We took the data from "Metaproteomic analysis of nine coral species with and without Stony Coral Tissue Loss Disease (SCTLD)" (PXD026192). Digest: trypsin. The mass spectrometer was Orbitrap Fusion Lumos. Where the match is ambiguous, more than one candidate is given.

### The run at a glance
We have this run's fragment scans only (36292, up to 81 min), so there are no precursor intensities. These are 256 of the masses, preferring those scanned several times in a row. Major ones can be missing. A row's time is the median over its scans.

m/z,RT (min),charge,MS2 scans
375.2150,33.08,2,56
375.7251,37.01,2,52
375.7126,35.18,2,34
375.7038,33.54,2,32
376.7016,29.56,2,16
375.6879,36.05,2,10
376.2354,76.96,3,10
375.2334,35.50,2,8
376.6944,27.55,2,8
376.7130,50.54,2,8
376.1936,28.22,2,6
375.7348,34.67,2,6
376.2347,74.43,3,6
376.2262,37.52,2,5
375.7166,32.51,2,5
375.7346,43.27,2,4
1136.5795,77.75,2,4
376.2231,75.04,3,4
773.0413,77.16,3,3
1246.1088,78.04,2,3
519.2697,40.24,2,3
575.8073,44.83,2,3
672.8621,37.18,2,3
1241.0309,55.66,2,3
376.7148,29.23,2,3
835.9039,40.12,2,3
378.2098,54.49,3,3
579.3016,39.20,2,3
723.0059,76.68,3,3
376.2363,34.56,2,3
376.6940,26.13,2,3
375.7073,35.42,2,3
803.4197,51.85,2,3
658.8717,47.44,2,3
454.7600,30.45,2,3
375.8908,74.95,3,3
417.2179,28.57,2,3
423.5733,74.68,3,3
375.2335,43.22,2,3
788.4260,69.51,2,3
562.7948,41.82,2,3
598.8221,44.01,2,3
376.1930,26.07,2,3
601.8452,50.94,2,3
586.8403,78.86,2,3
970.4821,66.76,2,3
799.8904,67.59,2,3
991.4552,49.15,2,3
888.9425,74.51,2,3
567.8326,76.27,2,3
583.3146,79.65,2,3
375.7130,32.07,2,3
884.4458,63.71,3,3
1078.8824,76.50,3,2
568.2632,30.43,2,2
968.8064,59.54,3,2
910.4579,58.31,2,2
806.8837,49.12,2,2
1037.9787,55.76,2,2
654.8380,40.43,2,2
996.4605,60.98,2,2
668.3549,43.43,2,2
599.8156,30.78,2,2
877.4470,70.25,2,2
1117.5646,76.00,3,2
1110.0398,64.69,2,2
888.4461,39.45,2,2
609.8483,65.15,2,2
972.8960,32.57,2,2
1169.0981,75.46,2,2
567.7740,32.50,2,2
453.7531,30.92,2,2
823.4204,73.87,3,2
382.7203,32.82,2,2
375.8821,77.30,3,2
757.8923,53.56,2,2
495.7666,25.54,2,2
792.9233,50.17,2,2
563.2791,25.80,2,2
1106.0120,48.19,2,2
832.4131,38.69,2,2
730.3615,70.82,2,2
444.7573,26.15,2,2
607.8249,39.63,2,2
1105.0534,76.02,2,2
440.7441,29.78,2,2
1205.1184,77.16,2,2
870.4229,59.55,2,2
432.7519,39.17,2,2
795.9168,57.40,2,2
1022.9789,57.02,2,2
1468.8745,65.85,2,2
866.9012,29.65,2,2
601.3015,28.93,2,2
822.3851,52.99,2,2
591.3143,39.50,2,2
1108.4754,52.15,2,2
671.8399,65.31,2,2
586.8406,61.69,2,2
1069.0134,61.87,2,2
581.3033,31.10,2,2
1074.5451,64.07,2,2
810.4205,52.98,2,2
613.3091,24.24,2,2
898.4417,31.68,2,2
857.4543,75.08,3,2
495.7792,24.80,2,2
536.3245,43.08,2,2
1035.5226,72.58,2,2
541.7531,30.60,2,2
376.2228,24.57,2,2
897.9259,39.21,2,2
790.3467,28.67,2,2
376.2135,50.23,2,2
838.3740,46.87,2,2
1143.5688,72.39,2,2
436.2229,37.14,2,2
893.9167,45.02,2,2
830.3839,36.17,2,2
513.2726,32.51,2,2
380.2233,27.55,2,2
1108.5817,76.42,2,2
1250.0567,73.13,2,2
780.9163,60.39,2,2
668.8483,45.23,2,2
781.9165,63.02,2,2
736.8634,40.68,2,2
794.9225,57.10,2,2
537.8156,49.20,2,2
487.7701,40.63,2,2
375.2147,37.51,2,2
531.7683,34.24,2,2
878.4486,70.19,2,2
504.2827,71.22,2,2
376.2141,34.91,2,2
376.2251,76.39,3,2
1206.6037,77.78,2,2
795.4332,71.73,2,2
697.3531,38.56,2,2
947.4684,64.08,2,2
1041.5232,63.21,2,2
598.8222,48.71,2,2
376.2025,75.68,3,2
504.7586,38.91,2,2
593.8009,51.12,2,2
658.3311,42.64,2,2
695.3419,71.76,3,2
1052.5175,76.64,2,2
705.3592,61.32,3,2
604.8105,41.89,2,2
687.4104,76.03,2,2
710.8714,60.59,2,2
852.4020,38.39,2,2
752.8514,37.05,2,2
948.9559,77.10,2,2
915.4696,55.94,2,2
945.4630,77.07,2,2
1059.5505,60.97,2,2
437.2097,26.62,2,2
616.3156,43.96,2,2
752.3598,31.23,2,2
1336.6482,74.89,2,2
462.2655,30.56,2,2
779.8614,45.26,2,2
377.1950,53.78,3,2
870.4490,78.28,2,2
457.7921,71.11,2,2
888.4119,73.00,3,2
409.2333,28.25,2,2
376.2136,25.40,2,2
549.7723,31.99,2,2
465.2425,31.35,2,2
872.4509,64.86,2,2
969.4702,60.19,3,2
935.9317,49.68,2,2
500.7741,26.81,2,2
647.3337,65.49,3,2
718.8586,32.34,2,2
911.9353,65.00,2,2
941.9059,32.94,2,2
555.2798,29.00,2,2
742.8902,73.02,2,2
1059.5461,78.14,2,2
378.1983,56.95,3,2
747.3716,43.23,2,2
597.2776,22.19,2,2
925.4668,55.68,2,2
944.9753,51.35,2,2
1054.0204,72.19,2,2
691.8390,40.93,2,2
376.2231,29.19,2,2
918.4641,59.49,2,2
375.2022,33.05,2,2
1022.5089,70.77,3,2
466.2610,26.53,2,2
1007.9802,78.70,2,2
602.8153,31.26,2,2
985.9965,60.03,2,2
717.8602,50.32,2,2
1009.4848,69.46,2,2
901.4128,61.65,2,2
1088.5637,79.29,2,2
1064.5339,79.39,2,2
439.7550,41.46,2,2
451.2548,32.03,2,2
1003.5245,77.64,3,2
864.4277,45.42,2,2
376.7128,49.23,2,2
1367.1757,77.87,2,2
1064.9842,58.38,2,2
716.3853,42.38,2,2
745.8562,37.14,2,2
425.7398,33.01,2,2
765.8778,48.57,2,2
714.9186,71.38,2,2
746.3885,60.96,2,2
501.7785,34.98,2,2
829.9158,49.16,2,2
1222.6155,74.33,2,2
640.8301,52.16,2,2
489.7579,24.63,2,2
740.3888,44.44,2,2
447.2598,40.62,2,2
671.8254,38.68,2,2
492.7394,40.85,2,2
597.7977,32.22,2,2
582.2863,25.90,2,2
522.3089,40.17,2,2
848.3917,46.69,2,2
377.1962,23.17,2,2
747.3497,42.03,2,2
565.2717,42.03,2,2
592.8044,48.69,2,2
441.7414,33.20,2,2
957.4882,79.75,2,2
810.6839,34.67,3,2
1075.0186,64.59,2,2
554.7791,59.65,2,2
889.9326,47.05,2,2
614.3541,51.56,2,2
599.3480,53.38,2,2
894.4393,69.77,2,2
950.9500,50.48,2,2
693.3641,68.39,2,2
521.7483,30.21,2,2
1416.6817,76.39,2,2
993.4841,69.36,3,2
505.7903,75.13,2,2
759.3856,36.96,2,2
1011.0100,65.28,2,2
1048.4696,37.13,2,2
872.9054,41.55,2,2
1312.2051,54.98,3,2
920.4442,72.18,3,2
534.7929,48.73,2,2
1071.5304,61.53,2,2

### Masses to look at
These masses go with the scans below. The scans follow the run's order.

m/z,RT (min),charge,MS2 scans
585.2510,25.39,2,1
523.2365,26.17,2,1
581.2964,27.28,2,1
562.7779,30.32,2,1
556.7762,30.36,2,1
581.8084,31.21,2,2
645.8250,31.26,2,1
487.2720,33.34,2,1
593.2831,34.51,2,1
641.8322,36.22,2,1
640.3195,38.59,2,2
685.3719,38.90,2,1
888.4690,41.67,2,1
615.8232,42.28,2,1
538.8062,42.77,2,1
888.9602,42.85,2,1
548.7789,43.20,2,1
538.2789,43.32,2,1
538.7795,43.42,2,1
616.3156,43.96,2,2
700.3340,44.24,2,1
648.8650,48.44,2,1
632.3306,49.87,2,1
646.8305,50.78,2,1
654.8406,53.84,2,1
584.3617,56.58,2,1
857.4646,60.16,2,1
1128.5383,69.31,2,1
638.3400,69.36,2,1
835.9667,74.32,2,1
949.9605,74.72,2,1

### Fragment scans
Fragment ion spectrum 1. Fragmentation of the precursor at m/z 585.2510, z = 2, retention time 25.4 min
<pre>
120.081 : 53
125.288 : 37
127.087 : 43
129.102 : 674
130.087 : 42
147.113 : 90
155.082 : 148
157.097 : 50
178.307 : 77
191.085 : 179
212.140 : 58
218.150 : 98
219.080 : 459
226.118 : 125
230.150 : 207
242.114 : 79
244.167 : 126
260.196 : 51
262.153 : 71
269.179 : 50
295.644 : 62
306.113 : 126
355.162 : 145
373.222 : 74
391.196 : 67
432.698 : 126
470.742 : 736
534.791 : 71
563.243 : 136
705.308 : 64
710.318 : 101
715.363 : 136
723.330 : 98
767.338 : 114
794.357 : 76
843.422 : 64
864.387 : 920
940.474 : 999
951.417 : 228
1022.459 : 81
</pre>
ID: M[Oxidation]ASPGFGDESR
Conf.: 99%
Alternative assignments: none found
Fragment assignments:
y2+: 262.153
y3+: 391.196
y5+: 563.243
y6+: 710.318
y7+: 767.338
y8+: 864.387
y8++: 432.698
y9+: 951.417
y10+: 1022.459
b2+: 219.080
b3+: 306.113
b2-CH4SO+: 155.082
b3-CH4SO+: 242.114
a2+: 191.085
imm F: 120.081

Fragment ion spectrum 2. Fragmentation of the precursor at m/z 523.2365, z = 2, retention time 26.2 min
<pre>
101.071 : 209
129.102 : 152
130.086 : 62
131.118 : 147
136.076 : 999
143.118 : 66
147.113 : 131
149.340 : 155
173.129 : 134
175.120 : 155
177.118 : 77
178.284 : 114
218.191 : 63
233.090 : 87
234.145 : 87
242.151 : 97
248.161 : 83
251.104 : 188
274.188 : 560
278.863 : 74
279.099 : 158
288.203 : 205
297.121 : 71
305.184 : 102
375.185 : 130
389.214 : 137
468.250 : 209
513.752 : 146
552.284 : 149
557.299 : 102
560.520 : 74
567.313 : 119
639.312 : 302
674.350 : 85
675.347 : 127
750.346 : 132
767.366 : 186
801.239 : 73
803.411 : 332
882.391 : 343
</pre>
ID: YDQSYDVR
Conf.: 99%
Alternative assignments: none found
Fragment assignments:
y1+: 175.120
y2+: 274.188
y3+: 389.214
y4+: 552.284
y5+: 639.312
y6+: 767.366
y7+: 882.391
b2+: 279.099
y6-NH3+: 750.346
y6-H2O++: 375.185
a2+: 251.104
imm Q: 101.071
imm Y: 136.076

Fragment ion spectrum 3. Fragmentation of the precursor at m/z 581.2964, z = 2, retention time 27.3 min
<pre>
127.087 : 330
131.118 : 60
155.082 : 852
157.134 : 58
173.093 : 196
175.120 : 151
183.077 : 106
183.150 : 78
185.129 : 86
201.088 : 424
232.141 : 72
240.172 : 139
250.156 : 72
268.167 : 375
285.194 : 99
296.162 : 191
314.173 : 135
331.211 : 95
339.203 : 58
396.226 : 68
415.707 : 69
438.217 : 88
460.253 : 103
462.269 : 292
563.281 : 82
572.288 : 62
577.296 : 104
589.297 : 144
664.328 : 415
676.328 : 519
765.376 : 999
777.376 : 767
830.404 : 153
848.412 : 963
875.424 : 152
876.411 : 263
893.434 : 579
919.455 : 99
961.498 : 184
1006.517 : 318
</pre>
ID: EAIATSEEVGR
Conf.: 99%
Alternative assignments: none found
Fragment assignments:
y1+: 175.120
y2+: 232.141
y3+: 331.211
y4+: 460.253
y5+: 589.297
y6+: 676.328
y7+: 777.376
y8+: 848.412
y9+: 961.498
b2+: 201.088
b3+: 314.173
y8-H2O+: 830.404
y8-H2O++: 415.707
b2-H2O+: 183.077
b3-H2O+: 296.162
a2+: 173.093
precursor-H2O++: 572.288
internal AI-CO: 157.134
internal AI: 185.129

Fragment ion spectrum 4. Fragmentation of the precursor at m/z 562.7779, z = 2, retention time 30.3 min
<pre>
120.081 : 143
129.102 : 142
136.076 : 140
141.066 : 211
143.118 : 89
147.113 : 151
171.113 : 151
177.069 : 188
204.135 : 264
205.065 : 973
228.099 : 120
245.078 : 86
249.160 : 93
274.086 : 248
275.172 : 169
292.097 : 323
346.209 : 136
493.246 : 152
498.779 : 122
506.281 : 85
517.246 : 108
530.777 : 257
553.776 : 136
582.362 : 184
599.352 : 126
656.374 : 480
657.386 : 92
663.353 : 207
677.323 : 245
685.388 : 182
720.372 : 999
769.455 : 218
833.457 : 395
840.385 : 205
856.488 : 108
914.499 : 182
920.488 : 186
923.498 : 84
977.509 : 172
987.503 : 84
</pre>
ID: M[Oxidation]GSLGGLM[Oxidation]AGAK
Conf.: 99%
Alternative assignments: none found
Fragment assignments:
y1+: 147.113
y3+: 275.172
y4+: 346.209
y5+: 493.246
y7+: 663.353
y8+: 720.372
y9+: 833.457
y10+: 920.488
y11+: 977.509
b2+: 205.065
b3+: 292.097
y1-H2O+: 129.102
y7-CH4SO+: 599.352
y8-CH4SO+: 656.374
y9-CH4SO+: 769.455
y10-CH4SO+: 856.488
b2-CH4SO+: 141.066
b3-CH4SO+: 228.099
b3-H2O+: 274.086
a2+: 177.069
precursor-CH4SO++: 530.777
precursor-H2O++: 553.776
internal LG-CO: 143.118
internal LG: 171.113

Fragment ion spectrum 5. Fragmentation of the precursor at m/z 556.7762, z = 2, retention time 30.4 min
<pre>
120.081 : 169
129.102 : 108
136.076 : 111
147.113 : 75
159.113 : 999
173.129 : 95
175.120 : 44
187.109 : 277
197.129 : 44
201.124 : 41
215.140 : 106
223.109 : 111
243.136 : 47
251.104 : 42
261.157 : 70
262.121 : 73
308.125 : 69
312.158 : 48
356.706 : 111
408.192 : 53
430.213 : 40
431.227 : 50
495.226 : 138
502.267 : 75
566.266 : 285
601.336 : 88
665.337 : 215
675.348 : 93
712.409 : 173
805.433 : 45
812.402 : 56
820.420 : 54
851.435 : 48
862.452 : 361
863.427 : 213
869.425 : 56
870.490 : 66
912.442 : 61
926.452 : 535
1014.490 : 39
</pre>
ID: SVGGFVASM[Oxidation]NK
Conf.: 99%
Alternative assignments: none found
Fragment assignments:
y1+: 147.113
y2+: 261.157
y3+: 408.192
y4+: 495.226
y5+: 566.266
y6+: 665.337
y7+: 812.402
y8+: 869.425
y9+: 926.452
b2+: 187.109
y1-H2O+: 129.102
y4-CH4SO+: 431.227
y5-CH4SO+: 502.267
y6-CH4SO+: 601.336
y9-CH4SO+: 862.452
b5-H2O+: 430.213
a2+: 159.113
internal GGF: 262.121
imm F: 120.081

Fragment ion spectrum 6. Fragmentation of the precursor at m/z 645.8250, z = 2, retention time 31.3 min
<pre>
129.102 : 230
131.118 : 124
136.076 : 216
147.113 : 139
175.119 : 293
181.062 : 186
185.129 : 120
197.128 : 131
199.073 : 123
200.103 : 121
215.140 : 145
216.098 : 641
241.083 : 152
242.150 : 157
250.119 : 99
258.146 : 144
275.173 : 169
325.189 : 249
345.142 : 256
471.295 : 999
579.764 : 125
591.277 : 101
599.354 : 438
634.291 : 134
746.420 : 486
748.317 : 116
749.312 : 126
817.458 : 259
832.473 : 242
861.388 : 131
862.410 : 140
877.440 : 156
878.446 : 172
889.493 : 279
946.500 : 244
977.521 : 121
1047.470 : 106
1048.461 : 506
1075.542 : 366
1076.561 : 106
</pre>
ID: SQEEAFGAPVQK
Conf.: 99%
Alternative assignments: none found
Fragment assignments:
y1+: 147.113
y2+: 275.173
y4+: 471.295
y6+: 599.354
y7+: 746.420
y8+: 817.458
y9+: 946.500
y10+: 1075.542
b2+: 216.098
b3+: 345.142
b7+: 749.312
y1-H2O+: 129.102
y2-NH3+: 258.146
b2-NH3+: 199.073
internal PV: 197.128
internal PVQ: 325.189

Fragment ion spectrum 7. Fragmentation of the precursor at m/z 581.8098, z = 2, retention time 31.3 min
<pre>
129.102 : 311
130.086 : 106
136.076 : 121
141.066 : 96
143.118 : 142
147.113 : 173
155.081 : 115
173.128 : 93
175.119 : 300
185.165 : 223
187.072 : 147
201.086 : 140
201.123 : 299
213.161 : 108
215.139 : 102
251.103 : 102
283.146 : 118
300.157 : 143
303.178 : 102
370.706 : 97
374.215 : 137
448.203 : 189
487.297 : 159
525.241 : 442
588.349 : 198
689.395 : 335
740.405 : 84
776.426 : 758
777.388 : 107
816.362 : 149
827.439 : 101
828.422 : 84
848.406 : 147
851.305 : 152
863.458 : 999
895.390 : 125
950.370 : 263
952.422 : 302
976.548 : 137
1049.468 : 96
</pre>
ID: ADLSSTTLAQR
Conf.: 99%
Alternative assignments: none found
Fragment assignments:
y1+: 175.119
y2+: 303.178
y3+: 374.215
y4+: 487.297
y5+: 588.349
y6+: 689.395
y7+: 776.426
y8+: 863.458
y9+: 976.548
b2+: 187.072
b3+: 300.157
internal LS-CO: 173.128
internal LS: 201.123
internal TL: 215.139

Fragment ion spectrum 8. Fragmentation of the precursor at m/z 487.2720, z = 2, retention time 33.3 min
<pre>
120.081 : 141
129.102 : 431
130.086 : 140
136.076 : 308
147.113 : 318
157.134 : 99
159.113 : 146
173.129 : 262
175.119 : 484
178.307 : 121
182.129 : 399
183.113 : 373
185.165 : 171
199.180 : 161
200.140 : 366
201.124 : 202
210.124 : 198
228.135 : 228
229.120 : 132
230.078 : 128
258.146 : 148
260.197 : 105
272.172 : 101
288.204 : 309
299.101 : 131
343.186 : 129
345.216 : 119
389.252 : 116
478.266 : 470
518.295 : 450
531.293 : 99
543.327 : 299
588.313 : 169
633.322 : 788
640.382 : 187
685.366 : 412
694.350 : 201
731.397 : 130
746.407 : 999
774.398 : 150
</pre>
ID: QVIDETIR
Conf.: 99%
Alternative assignments: none found
Fragment assignments:
y1+: 175.119
y2+: 288.204
y3+: 389.252
y4+: 518.295
y5+: 633.322
y6+: 746.407
b2+: 228.135
b2-H2O+: 210.124
a2+: 200.140
precursor-H2O++: 478.266
internal ID-CO: 201.124
internal ID: 229.120

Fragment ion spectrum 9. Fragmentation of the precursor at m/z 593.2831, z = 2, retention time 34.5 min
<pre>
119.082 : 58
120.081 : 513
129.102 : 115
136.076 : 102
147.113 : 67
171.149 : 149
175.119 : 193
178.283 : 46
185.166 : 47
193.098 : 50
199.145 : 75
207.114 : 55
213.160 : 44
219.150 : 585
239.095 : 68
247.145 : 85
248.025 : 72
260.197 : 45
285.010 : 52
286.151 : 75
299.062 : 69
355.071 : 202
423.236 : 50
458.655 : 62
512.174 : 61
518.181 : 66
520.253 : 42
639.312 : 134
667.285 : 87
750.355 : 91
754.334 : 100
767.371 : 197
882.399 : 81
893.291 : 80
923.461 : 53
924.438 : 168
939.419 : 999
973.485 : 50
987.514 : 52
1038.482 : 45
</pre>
ID: FVGDQSETFR
Conf.: 99%
Alternative assignments: none found
Fragment assignments:
y1+: 175.119
y3+: 423.236
y5+: 639.312
y6+: 767.371
y7+: 882.399
y8+: 939.419
y9+: 1038.482
b2+: 247.145
a2+: 219.150
imm F: 120.081

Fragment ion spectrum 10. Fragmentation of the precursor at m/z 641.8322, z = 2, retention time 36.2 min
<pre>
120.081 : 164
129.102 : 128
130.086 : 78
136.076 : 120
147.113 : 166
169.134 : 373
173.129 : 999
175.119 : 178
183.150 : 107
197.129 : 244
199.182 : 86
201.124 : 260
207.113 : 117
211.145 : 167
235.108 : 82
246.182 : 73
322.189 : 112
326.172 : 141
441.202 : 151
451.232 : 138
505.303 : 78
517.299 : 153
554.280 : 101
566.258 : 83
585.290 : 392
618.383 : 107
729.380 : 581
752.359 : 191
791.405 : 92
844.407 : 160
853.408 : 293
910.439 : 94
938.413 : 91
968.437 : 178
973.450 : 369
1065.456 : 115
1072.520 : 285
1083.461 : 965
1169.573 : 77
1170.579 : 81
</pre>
ID: IPVEDPDGDVVK
Conf.: 99%
Alternative assignments: none found
Fragment assignments:
y1+: 147.113
y2+: 246.182
y5+: 517.299
y7+: 729.380
y8+: 844.407
y9+: 973.450
y10+: 1072.520
y11+: 1169.573
y11++: 585.290
b2+: 211.145
b5+: 554.280
b9+: 938.413
y1-H2O+: 129.102
y1-NH3+: 130.086
a2+: 183.150
internal PVE: 326.172
internal PVED: 441.202
y11+ iso1: 1170.579

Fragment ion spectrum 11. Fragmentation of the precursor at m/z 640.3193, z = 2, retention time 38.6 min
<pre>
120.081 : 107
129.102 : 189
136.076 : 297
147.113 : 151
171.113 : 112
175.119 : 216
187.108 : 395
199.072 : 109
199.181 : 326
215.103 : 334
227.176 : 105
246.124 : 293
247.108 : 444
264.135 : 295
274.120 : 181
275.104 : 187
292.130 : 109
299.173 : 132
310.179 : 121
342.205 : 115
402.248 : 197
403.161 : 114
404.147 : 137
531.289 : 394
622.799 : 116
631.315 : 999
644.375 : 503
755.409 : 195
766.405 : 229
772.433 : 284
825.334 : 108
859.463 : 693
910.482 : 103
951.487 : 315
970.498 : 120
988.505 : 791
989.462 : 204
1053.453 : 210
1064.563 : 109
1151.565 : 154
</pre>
ID: QYESQLENLR
Conf.: 99%
Alternative assignments: none found
Fragment assignments:
y1+: 175.119
y3+: 402.248
y4+: 531.289
y5+: 644.375
y6+: 772.433
y7+: 859.463
y8+: 988.505
y9+: 1151.565
b2+: 292.130
y6-NH3+: 755.409
y8-H2O+: 970.498
b2-H2O+: 274.120
b2-NH3+: 275.104
b3-H2O+: 403.161
b3-NH3+: 404.147
a2+: 264.135
precursor-H2O++: 631.315
imm Y: 136.076

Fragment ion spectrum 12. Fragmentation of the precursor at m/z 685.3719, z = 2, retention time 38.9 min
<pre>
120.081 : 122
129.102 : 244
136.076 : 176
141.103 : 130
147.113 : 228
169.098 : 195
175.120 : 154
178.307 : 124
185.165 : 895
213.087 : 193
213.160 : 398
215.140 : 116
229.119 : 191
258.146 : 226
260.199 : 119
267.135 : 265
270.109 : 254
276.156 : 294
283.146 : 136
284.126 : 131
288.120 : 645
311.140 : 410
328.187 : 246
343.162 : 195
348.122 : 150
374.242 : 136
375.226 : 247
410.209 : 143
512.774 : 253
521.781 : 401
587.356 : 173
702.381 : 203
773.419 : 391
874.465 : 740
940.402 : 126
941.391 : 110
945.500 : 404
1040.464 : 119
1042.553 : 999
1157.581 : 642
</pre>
ID: VIDPATADNVNLK
Conf.: 99%
Alternative assignments: none found
Fragment assignments:
y1+: 147.113
y2+: 260.199
y3+: 374.242
y5+: 587.356
y6+: 702.381
y7+: 773.419
y8+: 874.465
y9+: 945.500
y10+: 1042.553
y10++: 521.781
y11+: 1157.581
b2+: 213.160
b3+: 328.187
y1-H2O+: 129.102
y10-H2O++: 512.774
a2+: 185.165
internal PA-CO: 141.103
internal PA: 169.098
internal DP: 213.087
internal ID: 229.119
internal TAD-H2O: 270.109
internal DPA: 284.126
internal TAD: 288.120

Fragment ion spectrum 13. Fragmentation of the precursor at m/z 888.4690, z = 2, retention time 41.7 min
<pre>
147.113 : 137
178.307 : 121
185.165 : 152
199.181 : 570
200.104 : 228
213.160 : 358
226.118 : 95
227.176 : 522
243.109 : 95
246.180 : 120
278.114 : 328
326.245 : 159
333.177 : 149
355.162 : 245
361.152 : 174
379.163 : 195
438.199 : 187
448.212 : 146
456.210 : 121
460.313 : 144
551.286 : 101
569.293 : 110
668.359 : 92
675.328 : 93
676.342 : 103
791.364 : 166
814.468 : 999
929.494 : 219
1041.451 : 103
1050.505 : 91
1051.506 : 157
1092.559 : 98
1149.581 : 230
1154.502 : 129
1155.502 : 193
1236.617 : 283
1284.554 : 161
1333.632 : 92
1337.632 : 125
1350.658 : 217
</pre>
ID: ILAQNSGYDPQETIVK
Conf.: 99%
Alternative assignments: none found
Fragment assignments:
y1+: 147.113
y2+: 246.180
y4+: 460.313
y7+: 814.468
y8+: 929.494
y9+: 1092.559
y10+: 1149.581
y11+: 1236.617
y12+: 1350.658
b2+: 227.176
y12-NH3+: 1333.632
a2+: 199.181
internal IV-CO: 185.165
internal AQ: 200.104
internal IV: 213.160
internal PQ: 226.118
internal QN: 243.109
internal PQE: 355.162
internal PQET: 456.210
internal PQETI: 569.293
internal PQETIV: 668.359

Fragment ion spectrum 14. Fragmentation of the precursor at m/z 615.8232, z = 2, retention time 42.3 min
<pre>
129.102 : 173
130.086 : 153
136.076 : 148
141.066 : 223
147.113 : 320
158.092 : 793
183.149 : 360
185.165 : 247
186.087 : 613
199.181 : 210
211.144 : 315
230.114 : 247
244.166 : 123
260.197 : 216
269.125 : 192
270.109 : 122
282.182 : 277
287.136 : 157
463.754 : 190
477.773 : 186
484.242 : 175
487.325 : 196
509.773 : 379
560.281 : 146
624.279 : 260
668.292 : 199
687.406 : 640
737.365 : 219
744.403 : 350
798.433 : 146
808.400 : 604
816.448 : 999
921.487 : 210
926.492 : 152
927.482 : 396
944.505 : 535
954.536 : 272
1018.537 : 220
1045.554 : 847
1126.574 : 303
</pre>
ID: NATQEAENLIK
Conf.: 99%
Alternative assignments: none found
Fragment assignments:
y1+: 147.113
y2+: 260.197
y4+: 487.325
y6+: 687.406
y7+: 816.448
y8+: 944.505
y9+: 1045.554
b2+: 186.087
b3+: 287.136
y1-H2O+: 129.102
y1-NH3+: 130.086
y7-H2O+: 798.433
y8-H2O+: 926.492
y8-NH3+: 927.482
y8-H2O++: 463.754
b3-H2O+: 269.125
b3-NH3+: 270.109
a2+: 158.092
internal TQ: 230.114

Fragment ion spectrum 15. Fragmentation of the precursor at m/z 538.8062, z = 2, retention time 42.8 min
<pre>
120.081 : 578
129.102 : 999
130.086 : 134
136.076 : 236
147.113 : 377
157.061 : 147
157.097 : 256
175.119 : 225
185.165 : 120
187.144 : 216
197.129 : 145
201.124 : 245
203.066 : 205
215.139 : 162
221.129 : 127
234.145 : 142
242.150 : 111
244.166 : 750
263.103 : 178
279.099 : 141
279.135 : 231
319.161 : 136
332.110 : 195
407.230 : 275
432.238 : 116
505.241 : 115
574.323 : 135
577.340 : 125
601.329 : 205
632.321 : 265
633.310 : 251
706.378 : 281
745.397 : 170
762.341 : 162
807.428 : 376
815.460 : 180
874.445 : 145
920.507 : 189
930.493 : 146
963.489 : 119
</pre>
ID: GVLTEAVYPK
Conf.: 99%
Alternative assignments: none found
Fragment assignments:
y1+: 147.113
y2+: 244.166
y3+: 407.230
y5+: 577.340
y6+: 706.378
y7+: 807.428
y8+: 920.507
b2+: 157.097
b9+: 930.493
y1-NH3+: 130.086
a2+: 129.102
internal LT-CO: 187.144
internal LT-H2O: 197.129
internal LT: 215.139
imm Y: 136.076
Likely also present: SDELAEAWR (2+), giving y1+ 175.119, b2+ 203.066, b3+ 332.110, y3+ 432.238, y6+ 745.397, y7+ 874.445

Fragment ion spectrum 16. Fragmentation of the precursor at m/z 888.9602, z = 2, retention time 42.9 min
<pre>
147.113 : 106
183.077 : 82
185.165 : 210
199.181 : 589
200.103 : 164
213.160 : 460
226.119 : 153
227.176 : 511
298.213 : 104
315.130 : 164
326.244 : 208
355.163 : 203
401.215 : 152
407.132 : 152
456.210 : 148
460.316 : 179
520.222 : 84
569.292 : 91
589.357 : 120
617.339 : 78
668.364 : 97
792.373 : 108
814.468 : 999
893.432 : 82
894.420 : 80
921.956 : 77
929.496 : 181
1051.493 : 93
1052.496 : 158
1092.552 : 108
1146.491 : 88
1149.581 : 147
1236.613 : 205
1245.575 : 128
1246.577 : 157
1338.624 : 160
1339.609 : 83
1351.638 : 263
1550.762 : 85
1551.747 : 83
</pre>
Against scan 13, the neutral mass is about 0.98 Da heavier. Shared peaks include scan 13's b2+, y1+, y4+, y7+, y8+, y9+, y10+ and y11+. Shifted by that mass: that scan's y12+ to 1351.638.
ID: ILAQN[Deamidated]SGYDPQETIVK
Conf.: 98%
Alternative assignments: none found
Fragment assignments:
y1+: 147.113
y4+: 460.316
y5+: 589.357
y7+: 814.468
y8+: 929.496
y9+: 1092.552
y10+: 1149.581
y11+: 1236.613
y12+: 1351.638
b2+: 227.176
b3+: 298.213
a2+: 199.181
internal IV-CO: 185.165
internal AQ: 200.103
internal IV: 213.160
internal PQ: 226.119
internal AQN[Deamidated]: 315.130
internal PQE: 355.163
internal PQET: 456.210
internal PQETI: 569.292
internal PQETIV: 668.364

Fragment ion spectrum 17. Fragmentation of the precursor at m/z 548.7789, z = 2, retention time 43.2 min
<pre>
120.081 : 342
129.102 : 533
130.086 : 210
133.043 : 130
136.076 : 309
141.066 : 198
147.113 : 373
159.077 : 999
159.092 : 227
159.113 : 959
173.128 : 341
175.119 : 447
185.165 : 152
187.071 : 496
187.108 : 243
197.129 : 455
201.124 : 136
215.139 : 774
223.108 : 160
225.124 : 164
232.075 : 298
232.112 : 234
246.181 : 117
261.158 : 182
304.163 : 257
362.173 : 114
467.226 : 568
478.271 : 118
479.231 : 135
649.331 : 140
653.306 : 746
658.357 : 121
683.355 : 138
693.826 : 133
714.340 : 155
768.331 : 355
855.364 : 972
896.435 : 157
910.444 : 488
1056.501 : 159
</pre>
Relative to scan 5, the neutral mass is about 15.99 Da lighter. Shared peaks include scan 5's b2+, y1+ and y2+. Shifted by that mass: that scan's y4+ to 479.231, y6+ to 649.331, y9+ to 910.444.
ID: SVGGFVASMNK
Conf.: 99%
Alternative assignments: none found
Fragment assignments:
y1+: 147.113
y2+: 261.158
y4+: 479.231
y6+: 649.331
y9+: 910.444
b2+: 187.108
y1-H2O+: 129.102
y1-NH3+: 130.086
a2+: 159.113
imm F: 120.081

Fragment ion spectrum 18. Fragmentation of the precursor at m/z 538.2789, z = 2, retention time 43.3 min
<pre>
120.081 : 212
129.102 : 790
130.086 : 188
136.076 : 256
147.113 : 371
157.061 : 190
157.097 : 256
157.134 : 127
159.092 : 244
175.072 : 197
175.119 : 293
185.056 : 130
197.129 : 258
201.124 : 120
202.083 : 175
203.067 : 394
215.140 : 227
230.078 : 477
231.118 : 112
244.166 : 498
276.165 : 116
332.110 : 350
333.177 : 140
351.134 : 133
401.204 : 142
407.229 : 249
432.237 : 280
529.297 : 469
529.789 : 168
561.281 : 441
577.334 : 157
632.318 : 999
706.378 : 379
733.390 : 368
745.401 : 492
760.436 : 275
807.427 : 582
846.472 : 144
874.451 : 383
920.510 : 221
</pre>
ID: DNLGFPVADK
Conf.: 95%
Alternative assignments: none found
Fragment assignments:
y1+: 147.113
y3+: 333.177
y5+: 529.297
y7+: 733.390
y8+: 846.472
b2+: 230.078
y1-H2O+: 129.102
y1-NH3+: 130.086
a2+: 202.083
imm F: 120.081
Likely also present: SDELAEAWR (2+), giving y1+ 175.119, b2+ 203.067, b3+ 332.110, y3+ 432.237, y4+ 561.281, y5+ 632.318, y6+ 745.401

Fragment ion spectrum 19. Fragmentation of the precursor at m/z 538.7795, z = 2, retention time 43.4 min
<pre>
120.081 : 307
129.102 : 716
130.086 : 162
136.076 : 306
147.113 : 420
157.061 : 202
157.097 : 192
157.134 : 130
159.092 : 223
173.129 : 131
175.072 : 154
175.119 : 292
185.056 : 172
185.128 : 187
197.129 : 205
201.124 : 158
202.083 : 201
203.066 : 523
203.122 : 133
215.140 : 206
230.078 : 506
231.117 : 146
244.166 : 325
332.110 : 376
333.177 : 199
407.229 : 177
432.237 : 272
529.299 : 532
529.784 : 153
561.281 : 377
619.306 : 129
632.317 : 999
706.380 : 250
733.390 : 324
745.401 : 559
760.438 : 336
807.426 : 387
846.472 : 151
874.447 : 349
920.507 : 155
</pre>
ID: DNLGFPVADK picked at isotope +1
Conf.: 99%
Alternative assignments: none found
Fragment assignments:
y1+: 147.113
y3+: 333.177
y5+: 529.299
y7+: 733.390
y8+: 846.472
b2+: 230.078
y1-H2O+: 129.102
y1-NH3+: 130.086
a2+: 202.083
imm F: 120.081

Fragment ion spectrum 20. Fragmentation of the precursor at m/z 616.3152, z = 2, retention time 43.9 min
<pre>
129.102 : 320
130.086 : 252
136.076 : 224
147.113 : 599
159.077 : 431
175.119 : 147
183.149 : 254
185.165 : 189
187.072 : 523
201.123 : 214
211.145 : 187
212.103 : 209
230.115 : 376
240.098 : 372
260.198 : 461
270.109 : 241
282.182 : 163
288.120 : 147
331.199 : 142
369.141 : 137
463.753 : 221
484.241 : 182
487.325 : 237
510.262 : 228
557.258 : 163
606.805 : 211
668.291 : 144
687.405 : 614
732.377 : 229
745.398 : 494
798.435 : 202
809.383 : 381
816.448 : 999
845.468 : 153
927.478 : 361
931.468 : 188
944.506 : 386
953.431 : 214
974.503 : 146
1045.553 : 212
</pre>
Against scan 14, this peptide measures about 0.98 Da heavier. Recurring here: that scan's y1+, y2+, y4+, y6+, y7+, y8+ and y9+. Shifted by that mass: that scan's b2+ to 187.072, b3+ to 288.120.
ID: N[Deamidated]ATQEAENLIK
Conf.: 95%
Alternative assignments: none found
Fragment assignments:
y1+: 147.113
y2+: 260.198
y4+: 487.325
y6+: 687.405
y7+: 816.448
y8+: 944.506
y9+: 1045.553
b2+: 187.072
b3+: 288.120
y1-H2O+: 129.102
y1-NH3+: 130.086
y7-H2O+: 798.435
y8-NH3+: 927.478
y8-H2O++: 463.753
b3-H2O+: 270.109
a2+: 159.077
internal TQ-H2O: 212.103
internal TQ: 230.115

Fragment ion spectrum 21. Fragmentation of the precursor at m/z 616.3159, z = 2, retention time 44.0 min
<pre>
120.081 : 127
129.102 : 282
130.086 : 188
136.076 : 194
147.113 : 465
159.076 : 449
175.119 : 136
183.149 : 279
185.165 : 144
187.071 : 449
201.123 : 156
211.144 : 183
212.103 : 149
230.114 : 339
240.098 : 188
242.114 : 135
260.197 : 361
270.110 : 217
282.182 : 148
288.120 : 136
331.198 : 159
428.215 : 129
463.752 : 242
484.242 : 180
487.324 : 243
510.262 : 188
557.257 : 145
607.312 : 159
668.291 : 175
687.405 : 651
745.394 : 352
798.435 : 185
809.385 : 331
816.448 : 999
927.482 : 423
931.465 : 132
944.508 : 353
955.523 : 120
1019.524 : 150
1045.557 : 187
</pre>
Same precursor as scan 20 and at about the same time. The peaks in common include that scan's b3+, y1+, y2+, y4+, y6+, y7+, y8+ and y9+.
ID: N[Deamidated]ATQEAENLIK
Conf.: 98%
Alternative assignments: none found
Fragment assignments:
y1+: 147.113
y2+: 260.197
y4+: 487.324
y6+: 687.405
y7+: 816.448
y8+: 944.508
y9+: 1045.557
b2+: 187.071
b3+: 288.120
y1-H2O+: 129.102
y1-NH3+: 130.086
y7-H2O+: 798.435
y8-NH3+: 927.482
y8-H2O++: 463.752
b3-H2O+: 270.110
a2+: 159.076
precursor-H2O++: 607.312
internal TQ-H2O: 212.103
internal TQ: 230.114
internal AENL: 428.215

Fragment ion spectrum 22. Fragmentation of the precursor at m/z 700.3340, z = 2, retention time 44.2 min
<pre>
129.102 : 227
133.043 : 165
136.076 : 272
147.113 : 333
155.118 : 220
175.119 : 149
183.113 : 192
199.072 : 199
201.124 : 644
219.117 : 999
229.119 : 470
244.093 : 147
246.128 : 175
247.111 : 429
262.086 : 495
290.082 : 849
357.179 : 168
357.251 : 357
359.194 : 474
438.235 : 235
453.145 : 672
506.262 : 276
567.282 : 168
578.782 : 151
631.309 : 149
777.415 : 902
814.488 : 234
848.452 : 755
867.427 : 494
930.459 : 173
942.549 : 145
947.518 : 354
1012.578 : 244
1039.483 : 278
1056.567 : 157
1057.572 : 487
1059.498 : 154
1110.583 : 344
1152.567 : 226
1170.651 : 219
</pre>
ID: C[Carbamidomethyl]EYVAPLEGAYK
Conf.: 99%
Alternative assignments: none found
Fragment assignments:
y1+: 147.113
y4+: 438.235
y5+: 567.282
y7+: 777.415
y8+: 848.452
y9+: 947.518
y10+: 1110.583
b2+: 290.082
b3+: 453.145
y1-H2O+: 129.102
a1+: 133.043
a2+: 262.086
internal PLEGAY: 631.309
imm Y: 136.076

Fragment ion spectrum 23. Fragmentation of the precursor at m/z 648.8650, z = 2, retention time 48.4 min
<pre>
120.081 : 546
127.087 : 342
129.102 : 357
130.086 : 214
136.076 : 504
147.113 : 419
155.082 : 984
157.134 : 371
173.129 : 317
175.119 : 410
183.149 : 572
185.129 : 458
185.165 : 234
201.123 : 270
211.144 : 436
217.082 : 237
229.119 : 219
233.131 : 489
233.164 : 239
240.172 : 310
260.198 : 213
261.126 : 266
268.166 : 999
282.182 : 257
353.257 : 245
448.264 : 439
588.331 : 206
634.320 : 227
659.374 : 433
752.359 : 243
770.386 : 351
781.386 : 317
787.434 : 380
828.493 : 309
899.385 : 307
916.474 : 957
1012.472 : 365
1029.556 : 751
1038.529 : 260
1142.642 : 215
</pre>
ID: GPLLEQAAEQIK
Conf.: 99%
Alternative assignments: none found
Fragment assignments:
y1+: 147.113
y2+: 260.198
y5+: 588.331
y6+: 659.374
y7+: 787.434
y8+: 916.474
y9+: 1029.556
y10+: 1142.642
b2+: 155.082
b3+: 268.166
y1-H2O+: 129.102
y1-NH3+: 130.086
a2+: 127.087
a3+: 240.172
internal PL-CO: 183.149
internal PL: 211.144

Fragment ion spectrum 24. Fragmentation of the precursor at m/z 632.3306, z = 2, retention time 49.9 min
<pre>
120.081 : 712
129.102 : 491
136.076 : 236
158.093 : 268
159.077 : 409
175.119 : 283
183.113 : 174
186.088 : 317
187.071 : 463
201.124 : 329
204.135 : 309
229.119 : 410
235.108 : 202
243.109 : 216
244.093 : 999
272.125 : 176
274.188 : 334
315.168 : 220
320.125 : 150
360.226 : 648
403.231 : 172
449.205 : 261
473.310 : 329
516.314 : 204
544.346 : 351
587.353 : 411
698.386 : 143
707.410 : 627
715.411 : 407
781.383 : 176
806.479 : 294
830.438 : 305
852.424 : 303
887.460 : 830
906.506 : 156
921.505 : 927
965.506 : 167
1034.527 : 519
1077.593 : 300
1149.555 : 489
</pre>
ID: IDFGDQALEVR picked at isotope +1
Conf.: 99%
Alternative assignments: none found
Fragment assignments:
y1+: 175.119
y2+: 274.188
y3+: 403.231
y4+: 516.314
y5+: 587.353
y6+: 715.411
y7+: 830.438
y8+: 887.460
y9+: 1034.527
y10+: 1149.555
b2+: 229.119
y1-NH3+: 158.093
y6-NH3+: 698.386
a2+: 201.124
internal DFG: 320.125
imm F: 120.081

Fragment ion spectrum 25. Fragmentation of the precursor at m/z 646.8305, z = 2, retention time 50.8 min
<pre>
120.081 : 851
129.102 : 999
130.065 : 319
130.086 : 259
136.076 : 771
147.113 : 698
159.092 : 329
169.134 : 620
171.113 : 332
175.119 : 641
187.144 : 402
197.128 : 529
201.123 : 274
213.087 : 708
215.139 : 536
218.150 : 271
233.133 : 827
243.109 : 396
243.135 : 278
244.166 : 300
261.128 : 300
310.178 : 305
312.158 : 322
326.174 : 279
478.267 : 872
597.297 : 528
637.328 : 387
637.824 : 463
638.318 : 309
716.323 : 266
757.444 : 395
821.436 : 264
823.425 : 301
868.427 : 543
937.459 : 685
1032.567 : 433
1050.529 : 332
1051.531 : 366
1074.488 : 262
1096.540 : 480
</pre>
ID: VPDIFQDPAYK
Conf.: 99%
Alternative assignments: none found
Fragment assignments:
y1+: 147.113
y2+: 310.178
y4+: 478.267
y7+: 868.427
y9+: 1096.540
y10++: 597.297
b2+: 197.128
b3+: 312.158
y1-H2O+: 129.102
y1-NH3+: 130.086
a2+: 169.134
precursor-H2O++: 637.824
precursor-NH3++: 638.318
internal PD: 213.087
internal PDI: 326.174
imm F: 120.081
imm Y: 136.076

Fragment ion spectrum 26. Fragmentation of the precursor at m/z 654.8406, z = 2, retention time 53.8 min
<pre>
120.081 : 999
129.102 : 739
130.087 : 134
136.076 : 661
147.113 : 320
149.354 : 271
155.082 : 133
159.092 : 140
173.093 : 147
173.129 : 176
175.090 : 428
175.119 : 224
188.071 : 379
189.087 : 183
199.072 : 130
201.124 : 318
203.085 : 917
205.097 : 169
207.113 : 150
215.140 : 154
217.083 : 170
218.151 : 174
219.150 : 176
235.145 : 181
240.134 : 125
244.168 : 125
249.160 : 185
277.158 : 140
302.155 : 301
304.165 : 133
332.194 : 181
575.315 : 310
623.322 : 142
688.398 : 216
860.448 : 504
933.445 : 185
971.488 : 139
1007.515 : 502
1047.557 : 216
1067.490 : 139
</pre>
ID: MAVFGDLGSVNAK
Conf.: 99%
Alternative assignments: none found
Fragment assignments:
y1+: 147.113
y2+: 218.151
y3+: 332.194
y6+: 575.315
y7+: 688.398
y9+: 860.448
y10+: 1007.515
b2+: 203.085
b3+: 302.155
y1-H2O+: 129.102
y1-NH3+: 130.087
y2-NH3+: 201.124
a2+: 175.090
internal FG: 205.097
internal VFG: 304.165
imm F: 120.081

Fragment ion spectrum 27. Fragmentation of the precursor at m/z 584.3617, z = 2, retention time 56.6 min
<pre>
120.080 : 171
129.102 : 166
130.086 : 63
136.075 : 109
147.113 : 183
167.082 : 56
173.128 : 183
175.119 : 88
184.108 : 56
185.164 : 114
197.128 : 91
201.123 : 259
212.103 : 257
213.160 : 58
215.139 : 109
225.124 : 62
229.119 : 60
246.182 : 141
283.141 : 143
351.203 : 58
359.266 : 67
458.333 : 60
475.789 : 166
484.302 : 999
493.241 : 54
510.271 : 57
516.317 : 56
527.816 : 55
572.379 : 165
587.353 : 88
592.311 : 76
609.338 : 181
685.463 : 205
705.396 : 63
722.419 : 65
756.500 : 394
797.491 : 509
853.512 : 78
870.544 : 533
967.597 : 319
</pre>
ID: LSPNALNIVVK
Conf.: 99%
Alternative assignments: none found
Fragment assignments:
y1+: 147.113
y2+: 246.182
y4+: 458.333
y5+: 572.379
y6+: 685.463
y7+: 756.500
y8+: 870.544
y9+: 967.597
y9++: 484.302
y10++: 527.816
b2+: 201.123
y1-H2O+: 129.102
y1-NH3+: 130.086
y8-NH3+: 853.512
y9-NH3++: 475.789
a2+: 173.128
internal PN-CO: 184.108
internal IV-CO: 185.164
internal PN: 212.103
internal IV: 213.160
internal PNA: 283.141
internal PNALN: 510.271

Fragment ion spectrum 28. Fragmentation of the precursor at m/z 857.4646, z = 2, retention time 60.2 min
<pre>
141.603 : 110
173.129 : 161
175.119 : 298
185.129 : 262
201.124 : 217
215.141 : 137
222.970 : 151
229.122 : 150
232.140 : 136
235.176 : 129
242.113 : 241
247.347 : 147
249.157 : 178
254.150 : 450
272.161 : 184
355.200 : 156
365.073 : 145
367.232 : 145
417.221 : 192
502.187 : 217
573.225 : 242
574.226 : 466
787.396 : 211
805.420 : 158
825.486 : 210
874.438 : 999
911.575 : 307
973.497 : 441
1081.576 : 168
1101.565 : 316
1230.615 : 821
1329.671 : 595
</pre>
ID: LASIVEQVSELQNAGR
Conf.: 99%
Alternative assignments: none found
Fragment assignments:
y1+: 175.119
y2+: 232.140
y4+: 417.221
y7+: 787.396
y8+: 874.438
y9+: 973.497
y10+: 1101.565
y11+: 1230.615
y12+: 1329.671
b2+: 185.129
b3+: 272.161
b3-H2O+: 254.150
b4-H2O+: 367.232
internal SI-CO: 173.129
internal SI: 201.124

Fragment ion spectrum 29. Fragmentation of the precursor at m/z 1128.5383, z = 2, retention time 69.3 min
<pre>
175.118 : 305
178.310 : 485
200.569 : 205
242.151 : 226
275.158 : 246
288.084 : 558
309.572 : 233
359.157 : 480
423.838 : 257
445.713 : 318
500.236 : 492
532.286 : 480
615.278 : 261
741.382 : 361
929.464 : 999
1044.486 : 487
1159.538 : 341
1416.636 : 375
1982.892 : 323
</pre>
ID: N[Deamidated]GDVLQIVEQDDPNWWQAK
Conf.: 90%
Alternative assignments: none found
Fragment assignments:
y4+: 532.286
y7+: 929.464
y8+: 1044.486
y9+: 1159.538
y11+: 1416.636
b3+: 288.084
b5+: 500.236
b7+: 741.382
internal LQ: 242.151

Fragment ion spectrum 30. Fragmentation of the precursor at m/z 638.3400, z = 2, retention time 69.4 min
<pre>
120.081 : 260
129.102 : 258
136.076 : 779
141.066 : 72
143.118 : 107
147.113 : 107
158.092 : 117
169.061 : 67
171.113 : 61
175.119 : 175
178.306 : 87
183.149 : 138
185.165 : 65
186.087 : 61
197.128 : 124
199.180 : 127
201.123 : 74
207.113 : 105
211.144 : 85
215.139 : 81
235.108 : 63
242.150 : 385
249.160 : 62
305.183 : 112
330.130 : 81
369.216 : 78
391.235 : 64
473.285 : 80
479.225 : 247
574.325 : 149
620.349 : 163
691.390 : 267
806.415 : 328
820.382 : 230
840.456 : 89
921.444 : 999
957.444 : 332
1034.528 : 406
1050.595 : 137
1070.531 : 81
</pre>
ID: AGLIDDAFNLAR
Conf.: 98%
Alternative assignments: none found
Fragment assignments:
y1+: 175.119
y4+: 473.285
y5+: 620.349
y6+: 691.390
y7+: 806.415
y8+: 921.444
y9+: 1034.528
b3+: 242.150
y1-NH3+: 158.092
internal GL-CO: 143.118
internal GL: 171.113
imm F: 120.081

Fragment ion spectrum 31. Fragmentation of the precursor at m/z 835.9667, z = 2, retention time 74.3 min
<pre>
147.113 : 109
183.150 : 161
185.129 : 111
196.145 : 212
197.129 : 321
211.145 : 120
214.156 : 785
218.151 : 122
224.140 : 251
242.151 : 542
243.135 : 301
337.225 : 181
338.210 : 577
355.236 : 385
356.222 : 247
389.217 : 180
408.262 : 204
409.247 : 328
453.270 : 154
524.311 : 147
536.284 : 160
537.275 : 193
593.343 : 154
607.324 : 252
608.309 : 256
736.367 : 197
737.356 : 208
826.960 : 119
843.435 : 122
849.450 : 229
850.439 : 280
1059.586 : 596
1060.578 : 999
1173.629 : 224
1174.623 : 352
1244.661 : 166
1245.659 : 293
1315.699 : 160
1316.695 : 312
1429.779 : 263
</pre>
ID: QLLAAN[Deamidated]PILEAFGNAK
Conf.: 60%
Alternative assignments: QLLAANPILEAFGNAK picked at isotope +1 (10%)
Either deamidation, or the instrument picked a heavier isotope.
Fragment assignments (top candidate):
y1+: 147.113
y2+: 218.151
y4+: 389.217
y5+: 536.284
y6+: 607.324
y7+: 736.367
y8+: 849.450
y10+: 1059.586
y11+: 1174.623
y12+: 1245.659
y13+: 1316.695
y14+: 1429.779
b2+: 242.151
b3+: 355.236
b2-H2O+: 224.140
b3-H2O+: 337.225
b3-NH3+: 338.210
b4-H2O+: 408.262
b4-NH3+: 409.247
a2+: 214.156
precursor-H2O++: 826.960
internal PI-CO: 183.150
internal LA: 185.129
internal PI: 211.145
internal LE: 243.135
internal ILE: 356.222
internal PILEA: 524.311

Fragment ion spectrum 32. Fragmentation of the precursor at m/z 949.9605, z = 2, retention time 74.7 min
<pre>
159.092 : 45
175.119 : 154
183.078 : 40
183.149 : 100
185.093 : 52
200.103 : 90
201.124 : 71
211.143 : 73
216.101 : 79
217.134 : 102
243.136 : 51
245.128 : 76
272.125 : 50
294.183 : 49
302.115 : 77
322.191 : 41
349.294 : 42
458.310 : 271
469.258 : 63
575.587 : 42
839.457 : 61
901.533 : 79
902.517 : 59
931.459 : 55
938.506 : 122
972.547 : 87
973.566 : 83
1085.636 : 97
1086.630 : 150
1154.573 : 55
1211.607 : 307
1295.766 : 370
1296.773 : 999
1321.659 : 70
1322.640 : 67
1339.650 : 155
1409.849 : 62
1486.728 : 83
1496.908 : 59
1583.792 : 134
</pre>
ID: WEPFQGTDVQLEFFR
Conf.: 99%
Alternative assignments: none found
Fragment assignments:
y1+: 175.119
y2+: 322.191
y3+: 469.258
y6+: 839.457
y7+: 938.506
y9+: 1154.573
y10+: 1211.607
y11+: 1339.650
y12+: 1486.728
y13+: 1583.792
y11-H2O+: 1321.659
y11-NH3+: 1322.640
imm W: 159.092

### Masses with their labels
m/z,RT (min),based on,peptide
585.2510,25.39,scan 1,M[Oxidation]ASPGFGDESR
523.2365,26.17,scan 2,YDQSYDVR
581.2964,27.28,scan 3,EAIATSEEVGR
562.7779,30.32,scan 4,M[Oxidation]GSLGGLM[Oxidation]AGAK
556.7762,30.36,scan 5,SVGGFVASM[Oxidation]NK
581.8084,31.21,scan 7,ADLSSTTLAQR
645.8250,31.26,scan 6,SQEEAFGAPVQK
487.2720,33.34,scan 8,QVIDETIR
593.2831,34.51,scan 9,FVGDQSETFR
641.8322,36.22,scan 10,IPVEDPDGDVVK
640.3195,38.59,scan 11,QYESQLENLR
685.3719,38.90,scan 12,VIDPATADNVNLK
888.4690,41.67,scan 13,ILAQNSGYDPQETIVK
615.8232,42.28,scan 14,NATQEAENLIK
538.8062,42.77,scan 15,GVLTEAVYPK
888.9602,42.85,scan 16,ILAQN[Deamidated]SGYDPQETIVK
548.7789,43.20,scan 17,SVGGFVASMNK
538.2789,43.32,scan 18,DNLGFPVADK
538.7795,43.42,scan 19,DNLGFPVADK picked at isotope +1
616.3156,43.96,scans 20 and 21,N[Deamidated]ATQEAENLIK
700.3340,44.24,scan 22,C[Carbamidomethyl]EYVAPLEGAYK
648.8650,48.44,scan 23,GPLLEQAAEQIK
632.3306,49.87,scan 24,IDFGDQALEVR picked at isotope +1
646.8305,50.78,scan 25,VPDIFQDPAYK
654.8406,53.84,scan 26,MAVFGDLGSVNAK
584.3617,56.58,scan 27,LSPNALNIVVK
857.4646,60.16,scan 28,LASIVEQVSELQNAGR
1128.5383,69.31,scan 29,N[Deamidated]GDVLQIVEQDDPNWWQAK
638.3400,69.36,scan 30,AGLIDDAFNLAR
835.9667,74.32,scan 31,QLLAAN[Deamidated]PILEAFGNAK (uncertain)
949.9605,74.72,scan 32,WEPFQGTDVQLEFFR